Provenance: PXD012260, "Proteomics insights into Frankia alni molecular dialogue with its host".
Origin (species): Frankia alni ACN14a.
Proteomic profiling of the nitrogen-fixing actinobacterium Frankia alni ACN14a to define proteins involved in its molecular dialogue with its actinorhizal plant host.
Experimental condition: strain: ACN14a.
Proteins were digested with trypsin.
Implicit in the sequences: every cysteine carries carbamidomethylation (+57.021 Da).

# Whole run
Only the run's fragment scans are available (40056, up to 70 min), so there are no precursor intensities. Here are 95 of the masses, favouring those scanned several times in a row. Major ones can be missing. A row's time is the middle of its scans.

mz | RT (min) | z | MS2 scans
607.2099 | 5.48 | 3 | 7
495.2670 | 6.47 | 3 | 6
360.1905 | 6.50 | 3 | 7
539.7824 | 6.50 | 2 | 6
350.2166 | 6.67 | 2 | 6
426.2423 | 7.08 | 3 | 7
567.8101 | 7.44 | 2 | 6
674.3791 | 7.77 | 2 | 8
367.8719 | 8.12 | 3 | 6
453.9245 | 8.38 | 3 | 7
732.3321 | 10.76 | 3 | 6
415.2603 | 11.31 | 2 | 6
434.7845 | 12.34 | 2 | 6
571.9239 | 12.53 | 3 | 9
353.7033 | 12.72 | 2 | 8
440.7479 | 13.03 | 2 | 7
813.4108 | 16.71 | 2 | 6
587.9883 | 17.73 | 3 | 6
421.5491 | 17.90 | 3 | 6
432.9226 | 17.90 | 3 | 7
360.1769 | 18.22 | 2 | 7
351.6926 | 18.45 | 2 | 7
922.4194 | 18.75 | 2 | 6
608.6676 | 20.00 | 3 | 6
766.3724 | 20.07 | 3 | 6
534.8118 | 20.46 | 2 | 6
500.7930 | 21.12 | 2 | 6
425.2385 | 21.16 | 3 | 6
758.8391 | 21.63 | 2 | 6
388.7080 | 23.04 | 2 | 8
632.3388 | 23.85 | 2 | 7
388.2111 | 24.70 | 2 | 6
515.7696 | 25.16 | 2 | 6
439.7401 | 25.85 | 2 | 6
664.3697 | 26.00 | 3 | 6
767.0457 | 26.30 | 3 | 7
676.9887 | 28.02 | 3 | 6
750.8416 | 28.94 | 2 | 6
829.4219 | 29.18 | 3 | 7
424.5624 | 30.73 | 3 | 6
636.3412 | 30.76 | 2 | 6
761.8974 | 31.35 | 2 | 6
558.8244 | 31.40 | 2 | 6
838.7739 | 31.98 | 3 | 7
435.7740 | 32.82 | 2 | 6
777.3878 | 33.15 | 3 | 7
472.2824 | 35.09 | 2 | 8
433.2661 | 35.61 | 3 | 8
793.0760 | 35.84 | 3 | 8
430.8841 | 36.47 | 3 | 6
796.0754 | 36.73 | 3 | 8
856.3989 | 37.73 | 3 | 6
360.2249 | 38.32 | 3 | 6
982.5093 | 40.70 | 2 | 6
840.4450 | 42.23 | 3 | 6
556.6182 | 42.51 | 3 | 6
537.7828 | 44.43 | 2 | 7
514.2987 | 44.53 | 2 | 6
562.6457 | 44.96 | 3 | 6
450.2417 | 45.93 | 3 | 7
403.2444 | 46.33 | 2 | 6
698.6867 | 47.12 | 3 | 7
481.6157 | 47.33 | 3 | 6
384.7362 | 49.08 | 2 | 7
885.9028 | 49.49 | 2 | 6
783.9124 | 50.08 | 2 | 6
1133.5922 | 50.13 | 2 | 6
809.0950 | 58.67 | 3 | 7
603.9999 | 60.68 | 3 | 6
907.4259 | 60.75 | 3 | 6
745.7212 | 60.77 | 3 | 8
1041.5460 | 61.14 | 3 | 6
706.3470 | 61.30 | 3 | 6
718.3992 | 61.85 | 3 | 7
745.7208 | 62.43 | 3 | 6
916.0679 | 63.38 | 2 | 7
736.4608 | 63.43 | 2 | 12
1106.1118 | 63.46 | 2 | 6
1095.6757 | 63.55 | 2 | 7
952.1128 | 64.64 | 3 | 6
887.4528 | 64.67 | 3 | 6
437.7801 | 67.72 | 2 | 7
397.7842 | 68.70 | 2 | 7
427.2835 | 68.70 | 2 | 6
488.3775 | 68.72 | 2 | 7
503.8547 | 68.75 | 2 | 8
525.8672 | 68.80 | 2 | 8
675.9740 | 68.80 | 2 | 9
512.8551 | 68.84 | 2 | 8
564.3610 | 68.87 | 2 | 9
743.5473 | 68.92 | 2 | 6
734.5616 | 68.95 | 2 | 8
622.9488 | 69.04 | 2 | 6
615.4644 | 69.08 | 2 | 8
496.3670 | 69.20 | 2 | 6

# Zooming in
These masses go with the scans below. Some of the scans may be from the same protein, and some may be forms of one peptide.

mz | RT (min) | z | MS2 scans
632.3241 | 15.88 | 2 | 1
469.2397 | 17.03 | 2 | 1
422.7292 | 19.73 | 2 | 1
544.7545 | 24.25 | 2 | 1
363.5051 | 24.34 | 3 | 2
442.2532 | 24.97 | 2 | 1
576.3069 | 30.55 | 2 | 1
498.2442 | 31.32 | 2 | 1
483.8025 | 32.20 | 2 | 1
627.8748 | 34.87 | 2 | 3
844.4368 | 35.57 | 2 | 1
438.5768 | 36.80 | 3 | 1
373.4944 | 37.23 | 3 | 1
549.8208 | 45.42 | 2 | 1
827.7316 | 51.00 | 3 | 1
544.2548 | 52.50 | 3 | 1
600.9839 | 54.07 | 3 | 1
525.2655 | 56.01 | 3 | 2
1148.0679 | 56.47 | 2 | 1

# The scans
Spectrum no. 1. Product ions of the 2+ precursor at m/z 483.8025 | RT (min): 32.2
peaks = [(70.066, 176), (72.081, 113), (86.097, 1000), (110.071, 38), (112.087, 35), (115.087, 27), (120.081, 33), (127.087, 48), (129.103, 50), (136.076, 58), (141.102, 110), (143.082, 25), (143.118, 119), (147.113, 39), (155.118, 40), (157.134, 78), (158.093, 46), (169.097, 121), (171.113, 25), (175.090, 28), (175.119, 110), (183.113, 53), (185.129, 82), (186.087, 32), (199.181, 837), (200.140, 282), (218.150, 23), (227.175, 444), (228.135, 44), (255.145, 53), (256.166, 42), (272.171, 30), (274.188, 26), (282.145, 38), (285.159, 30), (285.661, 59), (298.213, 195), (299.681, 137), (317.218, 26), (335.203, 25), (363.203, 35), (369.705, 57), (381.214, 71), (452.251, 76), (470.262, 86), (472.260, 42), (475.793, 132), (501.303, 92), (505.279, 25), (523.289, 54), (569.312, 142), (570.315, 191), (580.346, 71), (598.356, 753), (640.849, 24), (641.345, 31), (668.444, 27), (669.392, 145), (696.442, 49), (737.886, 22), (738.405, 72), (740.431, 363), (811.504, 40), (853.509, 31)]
Proposed peptide: LLAAPPSVAK (prob. 99%)
Source protein: CspB (csp, Q0RB22)
Peak labels: 86.10 (immonium L/I), 199.18 (a2), 598.36 (y6), 227.18 (b2), 740.43 (y8), 200.14 (y2-18), 298.21 (b3), 70.07 (immonium P), 669.39 (y7), 299.68 (y6^2), 169.10 (internal-AP), 143.12 (internal-VA-28), 72.08 (immonium V), 141.10 (internal-AP-28), 501.30 (y5), 185.13 (internal-LA), 157.13 (internal-LA-28), 452.25 (internal-PPSVA), 381.21 (internal-PPSV), 580.35 (y6-18), 129.10 (y1-18), 256.17 (internal-LAA), 147.11 (y1), 282.15 (internal-PPS), 853.51 (y9), 115.09 (internal-AA-28), 317.22 (y3), 143.08 (internal-AA), 171.11 (internal-VA), 335.20 (y7^2), 218.15 (y2)

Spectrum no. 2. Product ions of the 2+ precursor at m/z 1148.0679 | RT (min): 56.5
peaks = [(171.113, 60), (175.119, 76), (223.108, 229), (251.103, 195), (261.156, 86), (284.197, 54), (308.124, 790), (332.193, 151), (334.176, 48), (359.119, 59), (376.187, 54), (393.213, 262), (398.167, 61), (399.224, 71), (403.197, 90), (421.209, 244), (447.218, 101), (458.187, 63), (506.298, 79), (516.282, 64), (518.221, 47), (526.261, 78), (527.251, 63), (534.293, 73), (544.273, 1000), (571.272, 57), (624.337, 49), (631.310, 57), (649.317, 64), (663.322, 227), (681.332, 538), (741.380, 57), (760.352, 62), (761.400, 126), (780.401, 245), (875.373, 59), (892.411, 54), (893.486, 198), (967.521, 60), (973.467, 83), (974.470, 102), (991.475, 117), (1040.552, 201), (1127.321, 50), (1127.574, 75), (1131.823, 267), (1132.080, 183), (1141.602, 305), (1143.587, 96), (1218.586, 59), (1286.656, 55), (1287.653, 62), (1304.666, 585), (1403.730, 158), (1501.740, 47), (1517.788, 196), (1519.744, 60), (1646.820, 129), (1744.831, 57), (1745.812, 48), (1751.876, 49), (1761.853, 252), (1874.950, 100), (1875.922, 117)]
Proposed peptide: SYGLLDENVYTFIVHPDANK (prob. 99%)
Source protein: Large ribosomal subunit protein uL23 (rplW, Q0RRR9)
Peak labels: 544.27 (y5), 308.12 (b3), 1304.67 (y11), 681.33 (y6), 1141.60 (y10), 393.21 (a4), 1761.85 (y15), 780.40 (y7), 421.21 (b4), 223.11 (a2), 663.32 (y6-18), 1040.55 (y9), 893.49 (y8), 1517.79 (y13), 251.10 (b2), 1403.73 (y12), 332.19 (y3), 1646.82 (y14), 991.48 (b9), 447.22 (y4), 403.20 (b4-18), 261.16 (y2), 973.47 (b9-18), 506.30 (a5), 526.26 (y5-18), 534.29 (b5), 399.22 (internal-GLLD), 516.28 (b5-18), 649.32 (b6), 458.19 (internal-DENV), 527.25 (y5-17), 760.35 (b7-18), 1287.65 (y11-18 13C), 398.17 (internal-PDAN), 171.11 (internal-GL), 359.12 (internal-DEN), 875.37 (b8-17), 631.31 (b6-18), 1744.83 (y15-17), 1286.66 (y11-18), 892.41 (b8), 284.20 (internal-GLL), 1751.88 (b15), 334.18 (internal-YGL)

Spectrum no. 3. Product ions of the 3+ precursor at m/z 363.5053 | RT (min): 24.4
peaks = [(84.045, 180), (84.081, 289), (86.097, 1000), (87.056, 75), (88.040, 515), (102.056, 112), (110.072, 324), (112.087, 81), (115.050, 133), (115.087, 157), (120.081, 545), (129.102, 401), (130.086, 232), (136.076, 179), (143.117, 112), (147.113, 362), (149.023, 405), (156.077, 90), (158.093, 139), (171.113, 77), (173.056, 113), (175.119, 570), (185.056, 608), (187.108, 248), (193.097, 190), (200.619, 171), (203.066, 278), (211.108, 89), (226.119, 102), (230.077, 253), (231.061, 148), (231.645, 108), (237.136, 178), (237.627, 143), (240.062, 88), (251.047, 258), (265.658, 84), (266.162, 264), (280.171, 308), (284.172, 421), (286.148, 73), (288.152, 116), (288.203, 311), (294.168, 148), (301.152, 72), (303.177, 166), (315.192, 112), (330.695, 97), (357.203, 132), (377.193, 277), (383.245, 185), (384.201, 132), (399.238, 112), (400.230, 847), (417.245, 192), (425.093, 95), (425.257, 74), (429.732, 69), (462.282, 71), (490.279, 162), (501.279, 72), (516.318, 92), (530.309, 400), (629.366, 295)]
Proposed peptide: DDGGDVFVHK (prob. 99%)
Source protein: CspB (csp, Q0RB22)
Peak labels: 120.08 (immonium F), 88.04 (a1), 284.17 (y2), 129.10 (y1-18), 530.31 (y4), 147.11 (y1), 110.07 (immonium H), 84.08 (immonium K-17), 203.07 (a2), 266.16 (y2-18), 230.08 (internal-DGG), 130.09 (y1-17), 383.25 (y3), 231.06 (b2), 384.20 (internal-FVH), 315.19 (y5^2), 265.66 (y4^2), 429.73 (y8^2)

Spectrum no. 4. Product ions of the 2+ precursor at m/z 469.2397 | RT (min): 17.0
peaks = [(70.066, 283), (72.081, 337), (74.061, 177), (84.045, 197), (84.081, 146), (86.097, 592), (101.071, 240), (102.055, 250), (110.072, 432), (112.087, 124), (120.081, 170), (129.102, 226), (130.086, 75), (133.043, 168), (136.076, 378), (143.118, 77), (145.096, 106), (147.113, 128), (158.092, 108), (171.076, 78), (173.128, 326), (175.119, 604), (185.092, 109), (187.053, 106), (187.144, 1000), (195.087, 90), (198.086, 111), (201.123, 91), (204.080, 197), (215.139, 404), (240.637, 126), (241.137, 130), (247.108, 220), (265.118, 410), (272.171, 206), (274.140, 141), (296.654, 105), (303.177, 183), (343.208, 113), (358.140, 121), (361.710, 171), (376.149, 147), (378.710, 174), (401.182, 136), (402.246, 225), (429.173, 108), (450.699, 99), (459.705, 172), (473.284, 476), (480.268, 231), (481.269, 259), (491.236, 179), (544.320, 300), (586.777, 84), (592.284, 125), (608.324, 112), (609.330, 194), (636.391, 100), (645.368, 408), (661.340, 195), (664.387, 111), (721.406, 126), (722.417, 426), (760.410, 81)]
Proposed peptide: EYTAAVQR (prob. 99%)
Source protein: Trehalose-phosphate synthase (otsA, Q0RB67)
Peak labels: 175.12 (y1), 473.28 (y4), 265.12 (a2), 645.37 (y6), 136.08 (immonium Y), 72.08 (immonium V), 544.32 (y5), 102.06 (a1), 101.07 (immonium Q), 402.25 (y3), 84.05 (immonium E-18), 303.18 (y2), 74.06 (immonium T), 376.15 (b3-18), 112.09 (immonium R-17), 158.09 (y1-17)

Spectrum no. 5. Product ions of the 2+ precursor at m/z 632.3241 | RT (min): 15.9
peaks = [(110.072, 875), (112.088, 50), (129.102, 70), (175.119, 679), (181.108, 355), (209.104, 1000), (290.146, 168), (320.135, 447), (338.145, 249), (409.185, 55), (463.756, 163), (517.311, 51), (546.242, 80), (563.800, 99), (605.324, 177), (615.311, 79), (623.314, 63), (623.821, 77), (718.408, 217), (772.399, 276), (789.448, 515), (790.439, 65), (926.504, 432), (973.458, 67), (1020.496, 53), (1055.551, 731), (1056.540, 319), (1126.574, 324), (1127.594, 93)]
Proposed peptide: HAEHALSETLR (prob. 99%)
Source protein: Oxidoreductase, short chain dehydrogenase family (FRAAL4695, Q0RGP9)
Peak labels: 209.10 (b2), 110.07 (immonium H), 1055.55 (y9), 175.12 (y1), 789.45 (y7), 320.14 (b3-18), 926.50 (y8), 181.11 (a2), 1126.57 (y10), 338.15 (b3), 718.41 (y6), 605.32 (y5), 463.76 (y8^2), 563.80 (y10^2), 546.24 (b5), 623.82 (parent-17^2), 623.31 (parent-18^2), 409.19 (internal-AEHA), 112.09 (immonium R-17)

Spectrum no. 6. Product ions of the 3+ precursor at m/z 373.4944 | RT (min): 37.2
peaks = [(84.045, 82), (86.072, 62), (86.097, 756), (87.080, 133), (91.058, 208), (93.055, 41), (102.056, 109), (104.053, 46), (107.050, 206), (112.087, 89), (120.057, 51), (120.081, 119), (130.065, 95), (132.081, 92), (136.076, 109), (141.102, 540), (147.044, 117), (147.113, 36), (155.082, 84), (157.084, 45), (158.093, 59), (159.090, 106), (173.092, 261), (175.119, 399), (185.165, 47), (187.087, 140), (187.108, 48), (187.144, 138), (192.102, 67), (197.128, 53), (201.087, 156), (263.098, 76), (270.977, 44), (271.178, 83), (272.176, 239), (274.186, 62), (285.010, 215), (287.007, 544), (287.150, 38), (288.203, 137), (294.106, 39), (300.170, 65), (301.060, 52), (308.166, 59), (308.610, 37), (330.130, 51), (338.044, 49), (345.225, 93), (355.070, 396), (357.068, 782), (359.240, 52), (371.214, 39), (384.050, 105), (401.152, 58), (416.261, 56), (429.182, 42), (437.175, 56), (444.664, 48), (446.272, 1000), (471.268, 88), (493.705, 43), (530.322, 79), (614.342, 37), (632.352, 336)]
Proposed peptide: no confident match

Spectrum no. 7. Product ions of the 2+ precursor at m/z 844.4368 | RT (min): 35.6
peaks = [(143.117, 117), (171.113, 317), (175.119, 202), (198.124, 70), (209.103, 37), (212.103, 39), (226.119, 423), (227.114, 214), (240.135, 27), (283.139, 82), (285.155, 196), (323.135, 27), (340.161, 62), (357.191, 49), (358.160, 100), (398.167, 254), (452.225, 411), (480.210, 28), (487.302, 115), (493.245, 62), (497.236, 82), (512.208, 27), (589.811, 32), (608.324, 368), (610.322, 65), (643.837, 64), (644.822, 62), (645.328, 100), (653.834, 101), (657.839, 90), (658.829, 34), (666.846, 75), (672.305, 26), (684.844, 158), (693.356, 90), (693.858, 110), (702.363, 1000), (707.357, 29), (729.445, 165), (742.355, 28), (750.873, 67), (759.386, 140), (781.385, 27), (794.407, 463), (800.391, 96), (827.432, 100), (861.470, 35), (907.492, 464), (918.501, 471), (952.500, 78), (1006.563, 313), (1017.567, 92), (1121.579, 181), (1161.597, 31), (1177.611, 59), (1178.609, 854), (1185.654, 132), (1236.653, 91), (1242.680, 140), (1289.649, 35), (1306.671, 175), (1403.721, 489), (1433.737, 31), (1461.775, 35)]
Proposed peptide: VANPQGDVLWRPGAHA (prob. 99%)
Source protein: Corrinoid adenosyltransferase (FRAAL5927, Q0RDB8)
Peak labels: 702.36 (y13^2), 1178.61 (y11), 1403.72 (y13), 907.49 (y8), 794.41 (y7), 226.12 (internal-PQ), 452.23 (y5), 608.32 (y6), 171.11 (b2), 1006.56 (y9), 398.17 (internal-PQGD), 227.11 (y2), 285.16 (b3), 1121.58 (y10), 1306.67 (y12), 759.39 (y14^2), 143.12 (a2), 693.86 (y13-17^2), 653.83 (y12^2), 645.33 (y12-17^2), 1236.65 (b11), 693.36 (y13-18^2), 497.24 (internal-PQGDV), 283.14 (internal-ANP), 198.12 (internal-PQ-28), 750.87 (y14-17^2), 610.32 (b11-17^2), 493.25 (b5-17), 340.16 (internal-NPQ), 212.10 (internal-NP), 209.10 (y2-18), 1289.65 (y12-17), 1461.78 (b14), 589.81 (y11^2), 1161.60 (y11-17), 781.39 (b8)
Looks chimeric with: VAEM[Oxidation]GPAVGSSTLAQVR, 2+, precursor 844.94. Ions: 175.12 (y1), 672.31 (b7), 918.50 (y9), 1017.57 (y10), 1185.65 (y12), 1242.68 (y13)

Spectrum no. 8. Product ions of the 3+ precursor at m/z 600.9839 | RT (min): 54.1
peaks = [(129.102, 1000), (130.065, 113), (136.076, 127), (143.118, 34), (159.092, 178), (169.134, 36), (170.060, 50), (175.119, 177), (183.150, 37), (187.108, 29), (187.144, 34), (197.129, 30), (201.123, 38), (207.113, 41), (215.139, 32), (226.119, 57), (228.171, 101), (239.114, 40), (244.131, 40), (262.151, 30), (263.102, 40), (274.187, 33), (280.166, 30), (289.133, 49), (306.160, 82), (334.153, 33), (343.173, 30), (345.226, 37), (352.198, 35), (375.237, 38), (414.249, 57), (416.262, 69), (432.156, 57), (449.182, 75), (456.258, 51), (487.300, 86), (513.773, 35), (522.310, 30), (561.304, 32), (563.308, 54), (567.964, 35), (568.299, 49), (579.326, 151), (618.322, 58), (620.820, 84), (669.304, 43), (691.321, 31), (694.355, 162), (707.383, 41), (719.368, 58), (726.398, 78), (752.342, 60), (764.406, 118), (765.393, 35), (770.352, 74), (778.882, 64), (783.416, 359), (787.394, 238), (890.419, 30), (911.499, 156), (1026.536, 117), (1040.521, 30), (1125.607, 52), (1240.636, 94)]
Proposed peptide: VKWFDVDKGFGFLSR (prob. 99%)
Source protein: CspB (csp, Q0RB22)
Peak labels: 783.42 (y7), 787.39 (y13^2), 159.09 (immonium W), 175.12 (y1), 694.36 (y12^2), 579.33 (y5), 1026.54 (y9), 228.17 (b2), 1240.64 (y11), 620.82 (y11^2), 306.16 (internal-WF-28), 726.40 (y6), 449.18 (internal-WFD), 778.88 (y13-17^2), 414.25 (b3), 563.31 (y10^2), 1125.61 (y10), 456.26 (y8^2), 568.30 (y14^3 13C), 244.13 (internal-DK), 263.10 (internal-FD), 375.24 (y3), 201.12 (internal-LS), 513.77 (y9^2), 567.96 (y14^3), 334.15 (internal-WF), 262.15 (y2), 522.31 (y4)

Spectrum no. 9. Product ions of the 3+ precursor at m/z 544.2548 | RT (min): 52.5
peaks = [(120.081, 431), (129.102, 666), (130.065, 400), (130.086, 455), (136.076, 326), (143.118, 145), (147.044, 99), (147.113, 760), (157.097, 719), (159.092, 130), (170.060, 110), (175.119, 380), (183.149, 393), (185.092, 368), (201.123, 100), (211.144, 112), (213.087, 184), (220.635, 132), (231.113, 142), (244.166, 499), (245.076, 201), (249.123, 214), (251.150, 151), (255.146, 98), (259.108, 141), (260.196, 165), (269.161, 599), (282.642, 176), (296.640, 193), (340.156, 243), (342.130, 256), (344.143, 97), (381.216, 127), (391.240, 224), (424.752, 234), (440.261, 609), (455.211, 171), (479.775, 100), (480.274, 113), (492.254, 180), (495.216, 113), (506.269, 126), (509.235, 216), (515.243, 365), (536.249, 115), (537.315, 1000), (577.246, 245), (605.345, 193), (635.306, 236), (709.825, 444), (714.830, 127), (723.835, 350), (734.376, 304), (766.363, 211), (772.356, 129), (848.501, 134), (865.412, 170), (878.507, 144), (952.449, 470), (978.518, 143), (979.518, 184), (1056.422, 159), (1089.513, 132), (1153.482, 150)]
Proposed peptide: SPDELHSMVEDMIK (prob. 99%)
Source protein: CspB (csp, Q0RB22)
Peak labels: 147.11 (y1), 157.10 (a2), 129.10 (y1-18), 952.45 (y8), 130.09 (y1-17), 185.09 (b2), 515.24 (y13^3), 723.84 (y12^2), 734.38 (y6), 342.13 (internal-PDE), 340.16 (b6^2), 635.31 (y5), 391.24 (y3), 455.21 (internal-PDEL), 865.41 (y7), 260.20 (y2), 1089.51 (y9), 772.36 (y13^2), 714.83 (y12-18^2), 506.27 (y4), 536.25 (y9-18^2), 495.22 (internal-DELH), 344.14 (internal-VED)

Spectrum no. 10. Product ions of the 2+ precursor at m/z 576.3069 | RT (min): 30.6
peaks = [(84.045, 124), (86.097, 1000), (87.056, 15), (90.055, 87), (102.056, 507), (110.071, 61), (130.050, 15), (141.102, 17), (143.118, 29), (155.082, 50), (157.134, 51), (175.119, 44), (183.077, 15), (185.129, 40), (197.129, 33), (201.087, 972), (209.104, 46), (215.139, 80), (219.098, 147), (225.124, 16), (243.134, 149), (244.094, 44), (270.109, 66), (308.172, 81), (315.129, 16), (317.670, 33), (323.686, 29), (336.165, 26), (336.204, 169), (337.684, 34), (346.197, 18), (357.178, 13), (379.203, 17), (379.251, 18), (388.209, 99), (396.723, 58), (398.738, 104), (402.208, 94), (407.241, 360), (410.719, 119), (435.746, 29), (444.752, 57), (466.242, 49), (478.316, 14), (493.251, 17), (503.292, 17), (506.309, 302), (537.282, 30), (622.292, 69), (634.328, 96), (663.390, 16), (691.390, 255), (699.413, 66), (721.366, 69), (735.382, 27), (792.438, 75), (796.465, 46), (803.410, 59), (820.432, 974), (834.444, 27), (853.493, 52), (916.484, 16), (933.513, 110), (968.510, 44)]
Proposed peptide: VVHAVANELEA (prob. 99%)
Source protein: CspB (csp, Q0RB22)
Peak labels: 86.10 (immonium L/I), 820.43 (b8), 201.09 (y2-18), 102.06 (immonium E), 407.24 (b4), 506.31 (b5), 691.39 (b7), 336.20 (b3), 243.13 (internal-EL), 219.10 (y2), 84.05 (immonium E-18), 410.72 (b8^2), 933.51 (b9), 402.21 (b8-17^2), 90.06 (y1), 308.17 (internal-VHA), 215.14 (internal-EL-28), 792.44 (a8), 110.07 (immonium H), 803.41 (b8-17), 209.10 (internal-HA), 244.09 (internal-NE), 337.68 (b7-17^2), 346.20 (b7^2), 663.39 (a7), 916.48 (b9-17), 315.13 (internal-ANE), 225.12 (internal-EL-18), 87.06 (immonium N), 478.32 (a5), 357.18 (internal-NEL)

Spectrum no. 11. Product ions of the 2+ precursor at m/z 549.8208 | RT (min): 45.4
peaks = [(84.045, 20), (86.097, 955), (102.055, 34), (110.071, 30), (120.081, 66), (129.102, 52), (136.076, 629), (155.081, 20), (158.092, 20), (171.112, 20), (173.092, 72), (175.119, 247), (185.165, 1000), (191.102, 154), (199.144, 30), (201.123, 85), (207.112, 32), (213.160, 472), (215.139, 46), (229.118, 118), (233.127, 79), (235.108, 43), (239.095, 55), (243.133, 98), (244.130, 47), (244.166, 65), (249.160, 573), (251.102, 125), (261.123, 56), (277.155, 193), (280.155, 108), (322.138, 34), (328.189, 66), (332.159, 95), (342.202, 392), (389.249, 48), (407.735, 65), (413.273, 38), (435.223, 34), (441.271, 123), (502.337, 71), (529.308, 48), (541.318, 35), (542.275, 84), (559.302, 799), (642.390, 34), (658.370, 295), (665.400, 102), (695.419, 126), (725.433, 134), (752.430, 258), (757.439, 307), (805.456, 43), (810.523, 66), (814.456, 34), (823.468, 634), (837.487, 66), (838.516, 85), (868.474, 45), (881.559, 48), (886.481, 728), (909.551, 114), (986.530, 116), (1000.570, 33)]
Proposed peptide: VIEVVPGMVR (prob. 99%)
Source protein: Oxidoreductase, short chain dehydrogenase family (FRAAL4695, Q0RGP9)
Peak labels: 185.17 (a2), 86.10 (immonium L/I), 559.30 (y5), 886.48 (y8), 213.16 (b2), 342.20 (b3), 757.44 (y7), 658.37 (y6), 175.12 (y1), 441.27 (b4), 229.12 (internal-EV), 280.16 (y5^2), 243.13 (internal-IE), 201.12 (internal-EV-28), 542.28 (y5-17), 328.19 (internal-EVV), 215.14 (internal-IE-28), 868.47 (y8-18), 413.27 (a4), 102.06 (immonium E), 199.14 (internal-VV), 155.08 (internal-PG), 158.09 (y1-17), 84.05 (immonium E-18)
Looks chimeric with: LYASYLITR, 2+, precursor 550.31. Ions: 277.16 (b2), 389.25 (y3), 435.22 (b4), 502.34 (y4), 665.40 (y5), 752.43 (y6), 823.47 (y7), 986.53 (y8)

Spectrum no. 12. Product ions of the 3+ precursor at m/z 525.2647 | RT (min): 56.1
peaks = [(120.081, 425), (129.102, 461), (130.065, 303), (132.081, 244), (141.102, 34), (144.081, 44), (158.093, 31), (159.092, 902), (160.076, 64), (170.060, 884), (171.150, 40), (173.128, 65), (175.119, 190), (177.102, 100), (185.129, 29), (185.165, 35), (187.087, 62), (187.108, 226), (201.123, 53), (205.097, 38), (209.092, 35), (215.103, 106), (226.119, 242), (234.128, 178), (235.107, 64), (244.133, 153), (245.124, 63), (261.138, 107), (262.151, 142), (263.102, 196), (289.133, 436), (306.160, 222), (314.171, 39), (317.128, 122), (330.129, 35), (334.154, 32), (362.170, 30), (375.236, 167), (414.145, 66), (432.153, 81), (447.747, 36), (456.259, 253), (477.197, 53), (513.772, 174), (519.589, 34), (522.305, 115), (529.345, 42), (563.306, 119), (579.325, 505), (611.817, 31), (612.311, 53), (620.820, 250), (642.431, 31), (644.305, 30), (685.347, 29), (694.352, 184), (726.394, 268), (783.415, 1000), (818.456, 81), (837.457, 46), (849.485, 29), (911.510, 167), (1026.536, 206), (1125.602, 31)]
Compared with scan 8, the neutral mass is about 227.16 Da lighter. The peaks in common include scan 8's y7, y8^2, y9, y9^2, y10, y10^2, y11^2 and y12^2.
Proposed peptide: WFDVDKGFGFLSR (prob. 99%)
Source protein: CspB (csp, Q0RB22)
Peak labels: 783.42 (y7), 159.09 (immonium W), 579.33 (y5), 120.08 (immonium F), 726.39 (y6), 456.26 (y8^2), 620.82 (y11^2), 187.11 (internal-DV-28), 306.16 (a2), 1026.54 (y9), 263.10 (internal-FD), 175.12 (y1), 694.35 (y12^2), 513.77 (y9^2), 375.24 (y3), 911.51 (y8), 262.15 (y2), 563.31 (y10^2), 522.31 (y4), 215.10 (internal-DV), 177.10 (internal-GF-28), 173.13 (internal-LS-28), 235.11 (internal-FD-28), 245.12 (y2-17), 477.20 (internal-FDVD), 612.31 (y11-17^2), 201.12 (internal-LS), 205.10 (internal-GF), 447.75 (y8-17^2), 330.13 (internal-DVD), 519.59 (parent-17^3), 334.15 (b2), 1125.60 (y10), 158.09 (y1-17), 611.82 (y11-18^2), 362.17 (internal-FDV), 685.35 (y12-18^2)

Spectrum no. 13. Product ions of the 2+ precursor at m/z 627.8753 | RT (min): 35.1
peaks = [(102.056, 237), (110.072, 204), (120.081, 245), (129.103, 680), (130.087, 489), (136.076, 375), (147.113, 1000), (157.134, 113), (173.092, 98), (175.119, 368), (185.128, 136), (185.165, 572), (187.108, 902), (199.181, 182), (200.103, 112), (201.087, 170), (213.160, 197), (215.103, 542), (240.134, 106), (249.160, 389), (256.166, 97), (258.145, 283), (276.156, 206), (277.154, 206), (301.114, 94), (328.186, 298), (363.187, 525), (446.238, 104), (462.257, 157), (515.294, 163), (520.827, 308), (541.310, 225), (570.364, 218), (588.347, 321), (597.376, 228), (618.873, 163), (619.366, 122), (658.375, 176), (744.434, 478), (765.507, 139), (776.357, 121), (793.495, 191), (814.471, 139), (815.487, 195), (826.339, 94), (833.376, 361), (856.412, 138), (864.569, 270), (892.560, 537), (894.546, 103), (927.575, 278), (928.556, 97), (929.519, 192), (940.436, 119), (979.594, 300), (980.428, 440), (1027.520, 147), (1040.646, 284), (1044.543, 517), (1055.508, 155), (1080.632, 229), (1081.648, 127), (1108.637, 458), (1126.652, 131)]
Proposed peptide: DVILRPVVSEK (prob. 99%)
Source protein: Large ribosomal subunit protein uL23 (rplW, Q0RRR9)
Peak labels: 147.11 (y1), 187.11 (a2), 129.10 (y1-18), 215.10 (b2), 892.56 (b8), 363.19 (y3), 130.09 (y1-17), 1108.64 (b10), 520.83 (y9^2), 979.59 (b9), 328.19 (b3), 1040.65 (y9), 258.15 (y2-18), 864.57 (a8), 102.06 (immonium E), 597.38 (b5), 570.36 (y10^2), 276.16 (y2), 793.50 (b7), 658.38 (y6), 618.87 (parent-18^2), 462.26 (y4), 814.47 (y7), 619.37 (parent-17^2)
Looks chimeric with: VIDNAGVAAASLR, 2+, precursor 628.85. Ions: 175.12 (y1), 213.16 (b2), 588.35 (y6), 744.43 (y8), 929.52 (y10), 1044.54 (y11)

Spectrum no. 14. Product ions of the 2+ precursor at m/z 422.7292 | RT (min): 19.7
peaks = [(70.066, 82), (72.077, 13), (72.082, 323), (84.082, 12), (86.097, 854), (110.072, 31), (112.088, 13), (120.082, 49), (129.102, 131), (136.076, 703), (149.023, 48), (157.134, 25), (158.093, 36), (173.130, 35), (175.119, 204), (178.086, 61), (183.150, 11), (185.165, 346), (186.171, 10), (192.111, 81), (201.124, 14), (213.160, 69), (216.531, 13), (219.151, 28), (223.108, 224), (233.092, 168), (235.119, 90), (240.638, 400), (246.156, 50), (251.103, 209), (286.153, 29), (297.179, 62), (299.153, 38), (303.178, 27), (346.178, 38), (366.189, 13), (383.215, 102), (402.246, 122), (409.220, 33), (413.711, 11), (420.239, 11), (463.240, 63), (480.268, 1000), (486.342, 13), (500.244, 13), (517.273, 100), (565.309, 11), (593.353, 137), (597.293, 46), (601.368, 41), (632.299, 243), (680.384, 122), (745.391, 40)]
Proposed peptide: VLDDVQR (prob. 98%)
Source protein: CspB (csp, Q0RB22)
Peak labels: 86.10 (immonium L/I), 185.17 (a2), 72.08 (immonium V), 632.30 (y5), 175.12 (y1), 402.25 (y3), 517.27 (y4), 213.16 (b2), 745.39 (y6), 158.09 (y1-17), 286.15 (y2-17), 303.18 (y2), 112.09 (immonium R-17), 500.24 (y4-17)
Looks chimeric with: YSLPHAR, 2+, precursor 422.23. Ions: 246.16 (y2), 251.10 (b2), 383.22 (y3), 480.27 (y4), 593.35 (y5), 680.38 (y6)

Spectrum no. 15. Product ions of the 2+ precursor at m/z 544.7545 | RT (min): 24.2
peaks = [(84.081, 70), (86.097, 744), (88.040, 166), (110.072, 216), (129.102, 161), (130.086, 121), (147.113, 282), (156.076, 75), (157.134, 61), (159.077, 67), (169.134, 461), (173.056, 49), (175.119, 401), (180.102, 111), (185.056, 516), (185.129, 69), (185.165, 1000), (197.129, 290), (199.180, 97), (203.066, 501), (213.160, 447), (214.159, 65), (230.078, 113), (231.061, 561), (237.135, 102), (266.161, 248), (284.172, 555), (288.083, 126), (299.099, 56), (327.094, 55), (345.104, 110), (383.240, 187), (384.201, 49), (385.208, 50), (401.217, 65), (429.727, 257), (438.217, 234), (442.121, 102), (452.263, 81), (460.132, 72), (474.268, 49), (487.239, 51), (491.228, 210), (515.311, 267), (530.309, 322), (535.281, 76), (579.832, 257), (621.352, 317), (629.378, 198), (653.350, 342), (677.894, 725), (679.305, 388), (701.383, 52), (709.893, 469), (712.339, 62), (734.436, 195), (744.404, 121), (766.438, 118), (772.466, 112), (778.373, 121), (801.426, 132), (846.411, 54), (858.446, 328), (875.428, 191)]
The same neutral mass as scan 3, in a different charge state and at about the same time. Shared peaks include scan 3's b2, y1, y2, y3, y4 and y8^2.
Proposed peptide: DDGGDVFVHK (prob. 99%)
Source protein: CspB (csp, Q0RB22)
Peak labels: 231.06 (b2), 284.17 (y2), 203.07 (a2), 858.45 (y8), 530.31 (y4), 147.11 (y1), 429.73 (y8^2), 266.16 (y2-18), 110.07 (immonium H), 629.38 (y5), 383.24 (y3), 88.04 (a1), 129.10 (y1-18), 801.43 (y7), 288.08 (b3), 130.09 (y1-17), 744.40 (y6), 230.08 (internal-DGG), 345.10 (b4), 442.12 (b5-18), 460.13 (b5), 84.08 (immonium K-17), 401.22 (y7^2), 327.09 (b4-18), 487.24 (y9^2), 384.20 (internal-FVH)

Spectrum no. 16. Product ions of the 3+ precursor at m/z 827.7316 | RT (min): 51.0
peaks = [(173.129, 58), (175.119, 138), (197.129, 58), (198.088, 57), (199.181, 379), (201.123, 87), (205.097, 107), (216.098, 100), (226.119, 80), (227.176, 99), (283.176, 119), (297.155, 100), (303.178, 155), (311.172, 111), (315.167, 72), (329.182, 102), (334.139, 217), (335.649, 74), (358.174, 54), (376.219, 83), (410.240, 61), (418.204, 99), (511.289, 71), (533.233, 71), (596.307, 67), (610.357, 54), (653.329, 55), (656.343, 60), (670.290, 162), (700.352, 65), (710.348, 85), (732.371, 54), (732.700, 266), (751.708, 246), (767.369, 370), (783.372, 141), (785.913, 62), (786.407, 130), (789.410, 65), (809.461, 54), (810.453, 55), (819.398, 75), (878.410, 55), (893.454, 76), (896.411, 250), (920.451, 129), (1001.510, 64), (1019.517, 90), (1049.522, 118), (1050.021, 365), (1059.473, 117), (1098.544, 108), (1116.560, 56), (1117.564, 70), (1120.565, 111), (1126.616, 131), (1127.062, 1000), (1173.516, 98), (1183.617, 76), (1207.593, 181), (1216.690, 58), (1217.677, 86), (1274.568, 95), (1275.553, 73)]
Proposed peptide: GGTIVTVTSTAAFTNYEGGGGYSAAK via the M+1 peak (prob. 55%); else GGTIVTVTSTAAFTN[Deamidated]YEGGGGYSAAK (prob. 35%)
Source protein: Oxidoreductase, short chain dehydrogenase family (FRAAL4695, Q0RGP9)
Peak labels, taking the likeliest candidate: 767.37 (y9), 896.41 (y10), 1059.47 (y11), 311.17 (b4-18), 329.18 (b4), 216.10 (b3), 1173.52 (y12), 1274.57 (y13), 201.12 (y2-17), 710.35 (y8), 376.22 (y4), 511.29 (b6-18), 596.31 (y6), 410.24 (b5-18), 198.09 (b3-18), 878.41 (y10-18), 653.33 (y7), 610.36 (b7-18)

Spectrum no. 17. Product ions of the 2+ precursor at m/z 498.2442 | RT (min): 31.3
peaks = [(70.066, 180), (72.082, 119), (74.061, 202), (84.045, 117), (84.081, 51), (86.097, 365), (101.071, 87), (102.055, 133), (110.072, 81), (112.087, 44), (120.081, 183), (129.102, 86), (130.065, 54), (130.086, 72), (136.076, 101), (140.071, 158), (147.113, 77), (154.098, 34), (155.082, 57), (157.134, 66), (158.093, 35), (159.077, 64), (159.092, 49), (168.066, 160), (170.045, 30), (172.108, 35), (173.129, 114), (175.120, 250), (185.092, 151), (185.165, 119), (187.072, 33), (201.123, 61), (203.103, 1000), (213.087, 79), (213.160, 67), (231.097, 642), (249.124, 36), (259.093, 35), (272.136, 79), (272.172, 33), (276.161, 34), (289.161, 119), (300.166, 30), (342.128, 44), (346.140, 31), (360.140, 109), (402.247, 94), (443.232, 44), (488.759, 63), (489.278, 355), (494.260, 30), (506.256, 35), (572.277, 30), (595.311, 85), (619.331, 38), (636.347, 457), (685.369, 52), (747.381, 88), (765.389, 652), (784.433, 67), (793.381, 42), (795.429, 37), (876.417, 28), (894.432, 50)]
Proposed peptide: TEEFSLNR (prob. 99%)
Source protein: Oxidoreductase, short chain dehydrogenase family (FRAAL4695, Q0RGP9)
Peak labels: 203.10 (a2), 765.39 (y6), 231.10 (b2), 636.35 (y5), 86.10 (immonium L/I), 489.28 (y4), 175.12 (y1), 74.06 (a1), 120.08 (immonium F), 102.06 (immonium E), 289.16 (y2), 84.05 (immonium E-18), 173.13 (internal-SL-28), 360.14 (b3), 402.25 (y3), 747.38 (y6-18), 272.14 (y2-17), 213.09 (b2-18), 201.12 (internal-SL), 894.43 (y7), 342.13 (b3-18), 112.09 (immonium R-17), 259.09 (internal-EE), 158.09 (y1-17), 876.42 (y7-18)

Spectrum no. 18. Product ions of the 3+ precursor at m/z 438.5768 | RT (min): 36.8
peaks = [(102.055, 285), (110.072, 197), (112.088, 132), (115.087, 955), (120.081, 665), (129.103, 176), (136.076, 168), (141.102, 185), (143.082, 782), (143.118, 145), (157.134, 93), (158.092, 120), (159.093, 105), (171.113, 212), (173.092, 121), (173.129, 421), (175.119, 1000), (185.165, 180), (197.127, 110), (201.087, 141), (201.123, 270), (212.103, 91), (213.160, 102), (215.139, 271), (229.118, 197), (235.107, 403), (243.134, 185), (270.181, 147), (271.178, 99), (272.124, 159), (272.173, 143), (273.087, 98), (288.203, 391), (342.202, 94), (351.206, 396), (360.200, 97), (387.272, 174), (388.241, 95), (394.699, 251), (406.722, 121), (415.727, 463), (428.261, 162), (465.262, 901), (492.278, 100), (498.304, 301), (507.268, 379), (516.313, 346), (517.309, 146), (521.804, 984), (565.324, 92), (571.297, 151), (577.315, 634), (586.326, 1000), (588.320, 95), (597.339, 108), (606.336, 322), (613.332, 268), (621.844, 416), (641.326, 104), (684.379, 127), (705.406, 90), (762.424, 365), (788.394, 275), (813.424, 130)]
Proposed peptide: AAELVELAEGRR (prob. 99%)
Source protein: Trehalose-phosphate synthase (otsA, Q0RB67)
Peak labels: 175.12 (y1), 586.33 (y10^2), 521.80 (y9^2), 115.09 (a2), 465.26 (y8^2), 143.08 (b2), 577.32 (y10-18^2), 415.73 (y7^2), 621.84 (y11^2), 351.21 (y6^2), 102.06 (immonium E), 215.14 (internal-EL-28), 201.12 (internal-VE-28), 613.33 (y11-17^2), 229.12 (internal-VE), 243.13 (internal-EL), 185.17 (internal-LV-28), 272.12 (b3), 571.30 (y5-17), 201.09 (internal-AE), 112.09 (immonium R-17), 813.42 (y7-17), 684.38 (y6-17), 406.72 (y7-18^2), 173.09 (internal-AE-28), 158.09 (y1-17), 213.16 (internal-LV), 388.24 (y3), 588.32 (y5), 342.20 (y6-18^2)

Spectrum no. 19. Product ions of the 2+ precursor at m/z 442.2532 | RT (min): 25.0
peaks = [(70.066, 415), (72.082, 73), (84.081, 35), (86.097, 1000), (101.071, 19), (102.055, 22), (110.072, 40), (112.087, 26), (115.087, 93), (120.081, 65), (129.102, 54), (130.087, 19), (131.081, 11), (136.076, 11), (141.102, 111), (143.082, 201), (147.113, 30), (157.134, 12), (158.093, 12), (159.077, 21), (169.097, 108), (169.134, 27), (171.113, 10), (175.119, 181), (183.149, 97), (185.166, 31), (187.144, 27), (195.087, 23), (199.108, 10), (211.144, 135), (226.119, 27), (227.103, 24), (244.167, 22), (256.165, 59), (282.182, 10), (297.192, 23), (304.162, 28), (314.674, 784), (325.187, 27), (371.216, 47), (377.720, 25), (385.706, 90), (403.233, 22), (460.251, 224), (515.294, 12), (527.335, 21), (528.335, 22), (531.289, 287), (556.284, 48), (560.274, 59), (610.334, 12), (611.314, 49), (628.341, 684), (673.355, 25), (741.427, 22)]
Proposed peptide: AALPAGVER (prob. 99%)
Source protein: CspB (csp, Q0RB22)
Peak labels: 86.10 (immonium L/I), 314.67 (y6^2), 628.34 (y6), 70.07 (immonium P), 531.29 (y5), 460.25 (y4), 143.08 (b2), 175.12 (y1), 211.14 (internal-LP), 141.10 (internal-PA-28), 169.10 (internal-PA), 183.15 (internal-LP-28), 115.09 (a2), 72.08 (immonium V), 256.17 (b3), 611.31 (y6-17), 371.22 (y7^2), 304.16 (y2), 325.19 (internal-PAGV), 226.12 (internal-PAG), 112.09 (immonium R-17), 403.23 (y3), 741.43 (y7), 102.06 (immonium E), 158.09 (y1-17), 610.33 (y6-18), 282.18 (internal-ALP)

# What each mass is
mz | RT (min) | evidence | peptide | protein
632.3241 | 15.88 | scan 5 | HAEHALSETLR | Oxidoreductase, short chain dehydrogenase family (Q0RGP9)
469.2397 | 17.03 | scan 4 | EYTAAVQR | otsA
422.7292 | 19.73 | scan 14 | VLDDVQR | csp
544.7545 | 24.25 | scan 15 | DDGGDVFVHK | csp
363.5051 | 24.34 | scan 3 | DDGGDVFVHK | csp
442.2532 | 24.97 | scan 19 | AALPAGVER | csp
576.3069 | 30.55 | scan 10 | VVHAVANELEA | csp
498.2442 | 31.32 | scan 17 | TEEFSLNR | Oxidoreductase, short chain dehydrogenase family (Q0RGP9)
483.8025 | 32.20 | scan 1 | LLAAPPSVAK | csp
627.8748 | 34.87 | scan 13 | DVILRPVVSEK | rplW
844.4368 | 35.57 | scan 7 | VANPQGDVLWRPGAHA | Corrinoid adenosyltransferase (Q0RDB8)
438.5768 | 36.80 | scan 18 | AAELVELAEGRR | otsA
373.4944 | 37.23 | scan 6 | no label | -
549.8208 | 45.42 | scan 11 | VIEVVPGMVR | Oxidoreductase, short chain dehydrogenase family (Q0RGP9)
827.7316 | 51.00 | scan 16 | GGTIVTVTSTAAFTNYEGGGGYSAAK via the M+1 peak (uncertain) | Oxidoreductase, short chain dehydrogenase family (Q0RGP9)
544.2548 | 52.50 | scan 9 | SPDELHSMVEDMIK | csp
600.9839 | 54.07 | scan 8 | VKWFDVDKGFGFLSR | csp
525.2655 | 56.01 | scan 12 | WFDVDKGFGFLSR | csp
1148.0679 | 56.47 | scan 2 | SYGLLDENVYTFIVHPDANK | rplW

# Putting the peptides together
- Scans 1, 3, 8, 9, 10, 12, 14, 15 and 19: 8 peptides of CspB (csp, Q0RB22). These scans cover residues 6-39, 64-73, 82-102 and 121-131 of its 131 residues.
- Scans 2 and 13: 2 peptides of Large ribosomal subunit protein uL23 (rplW, Q0RRR9). These scans cover residues 7-37 of its 98 residues.
- Scans 4 and 18: 2 peptides of Trehalose-phosphate synthase (otsA, Q0RB67). These scans cover residues 280-291 and 344-351 of its 499 residues.
- Scans 5, 11, 16 and 17: 4 peptides of Oxidoreductase, short chain dehydrogenase family (FRAAL4695, Q0RGP9). These scans cover residues 126-162 and 172-189 of its 253 residues.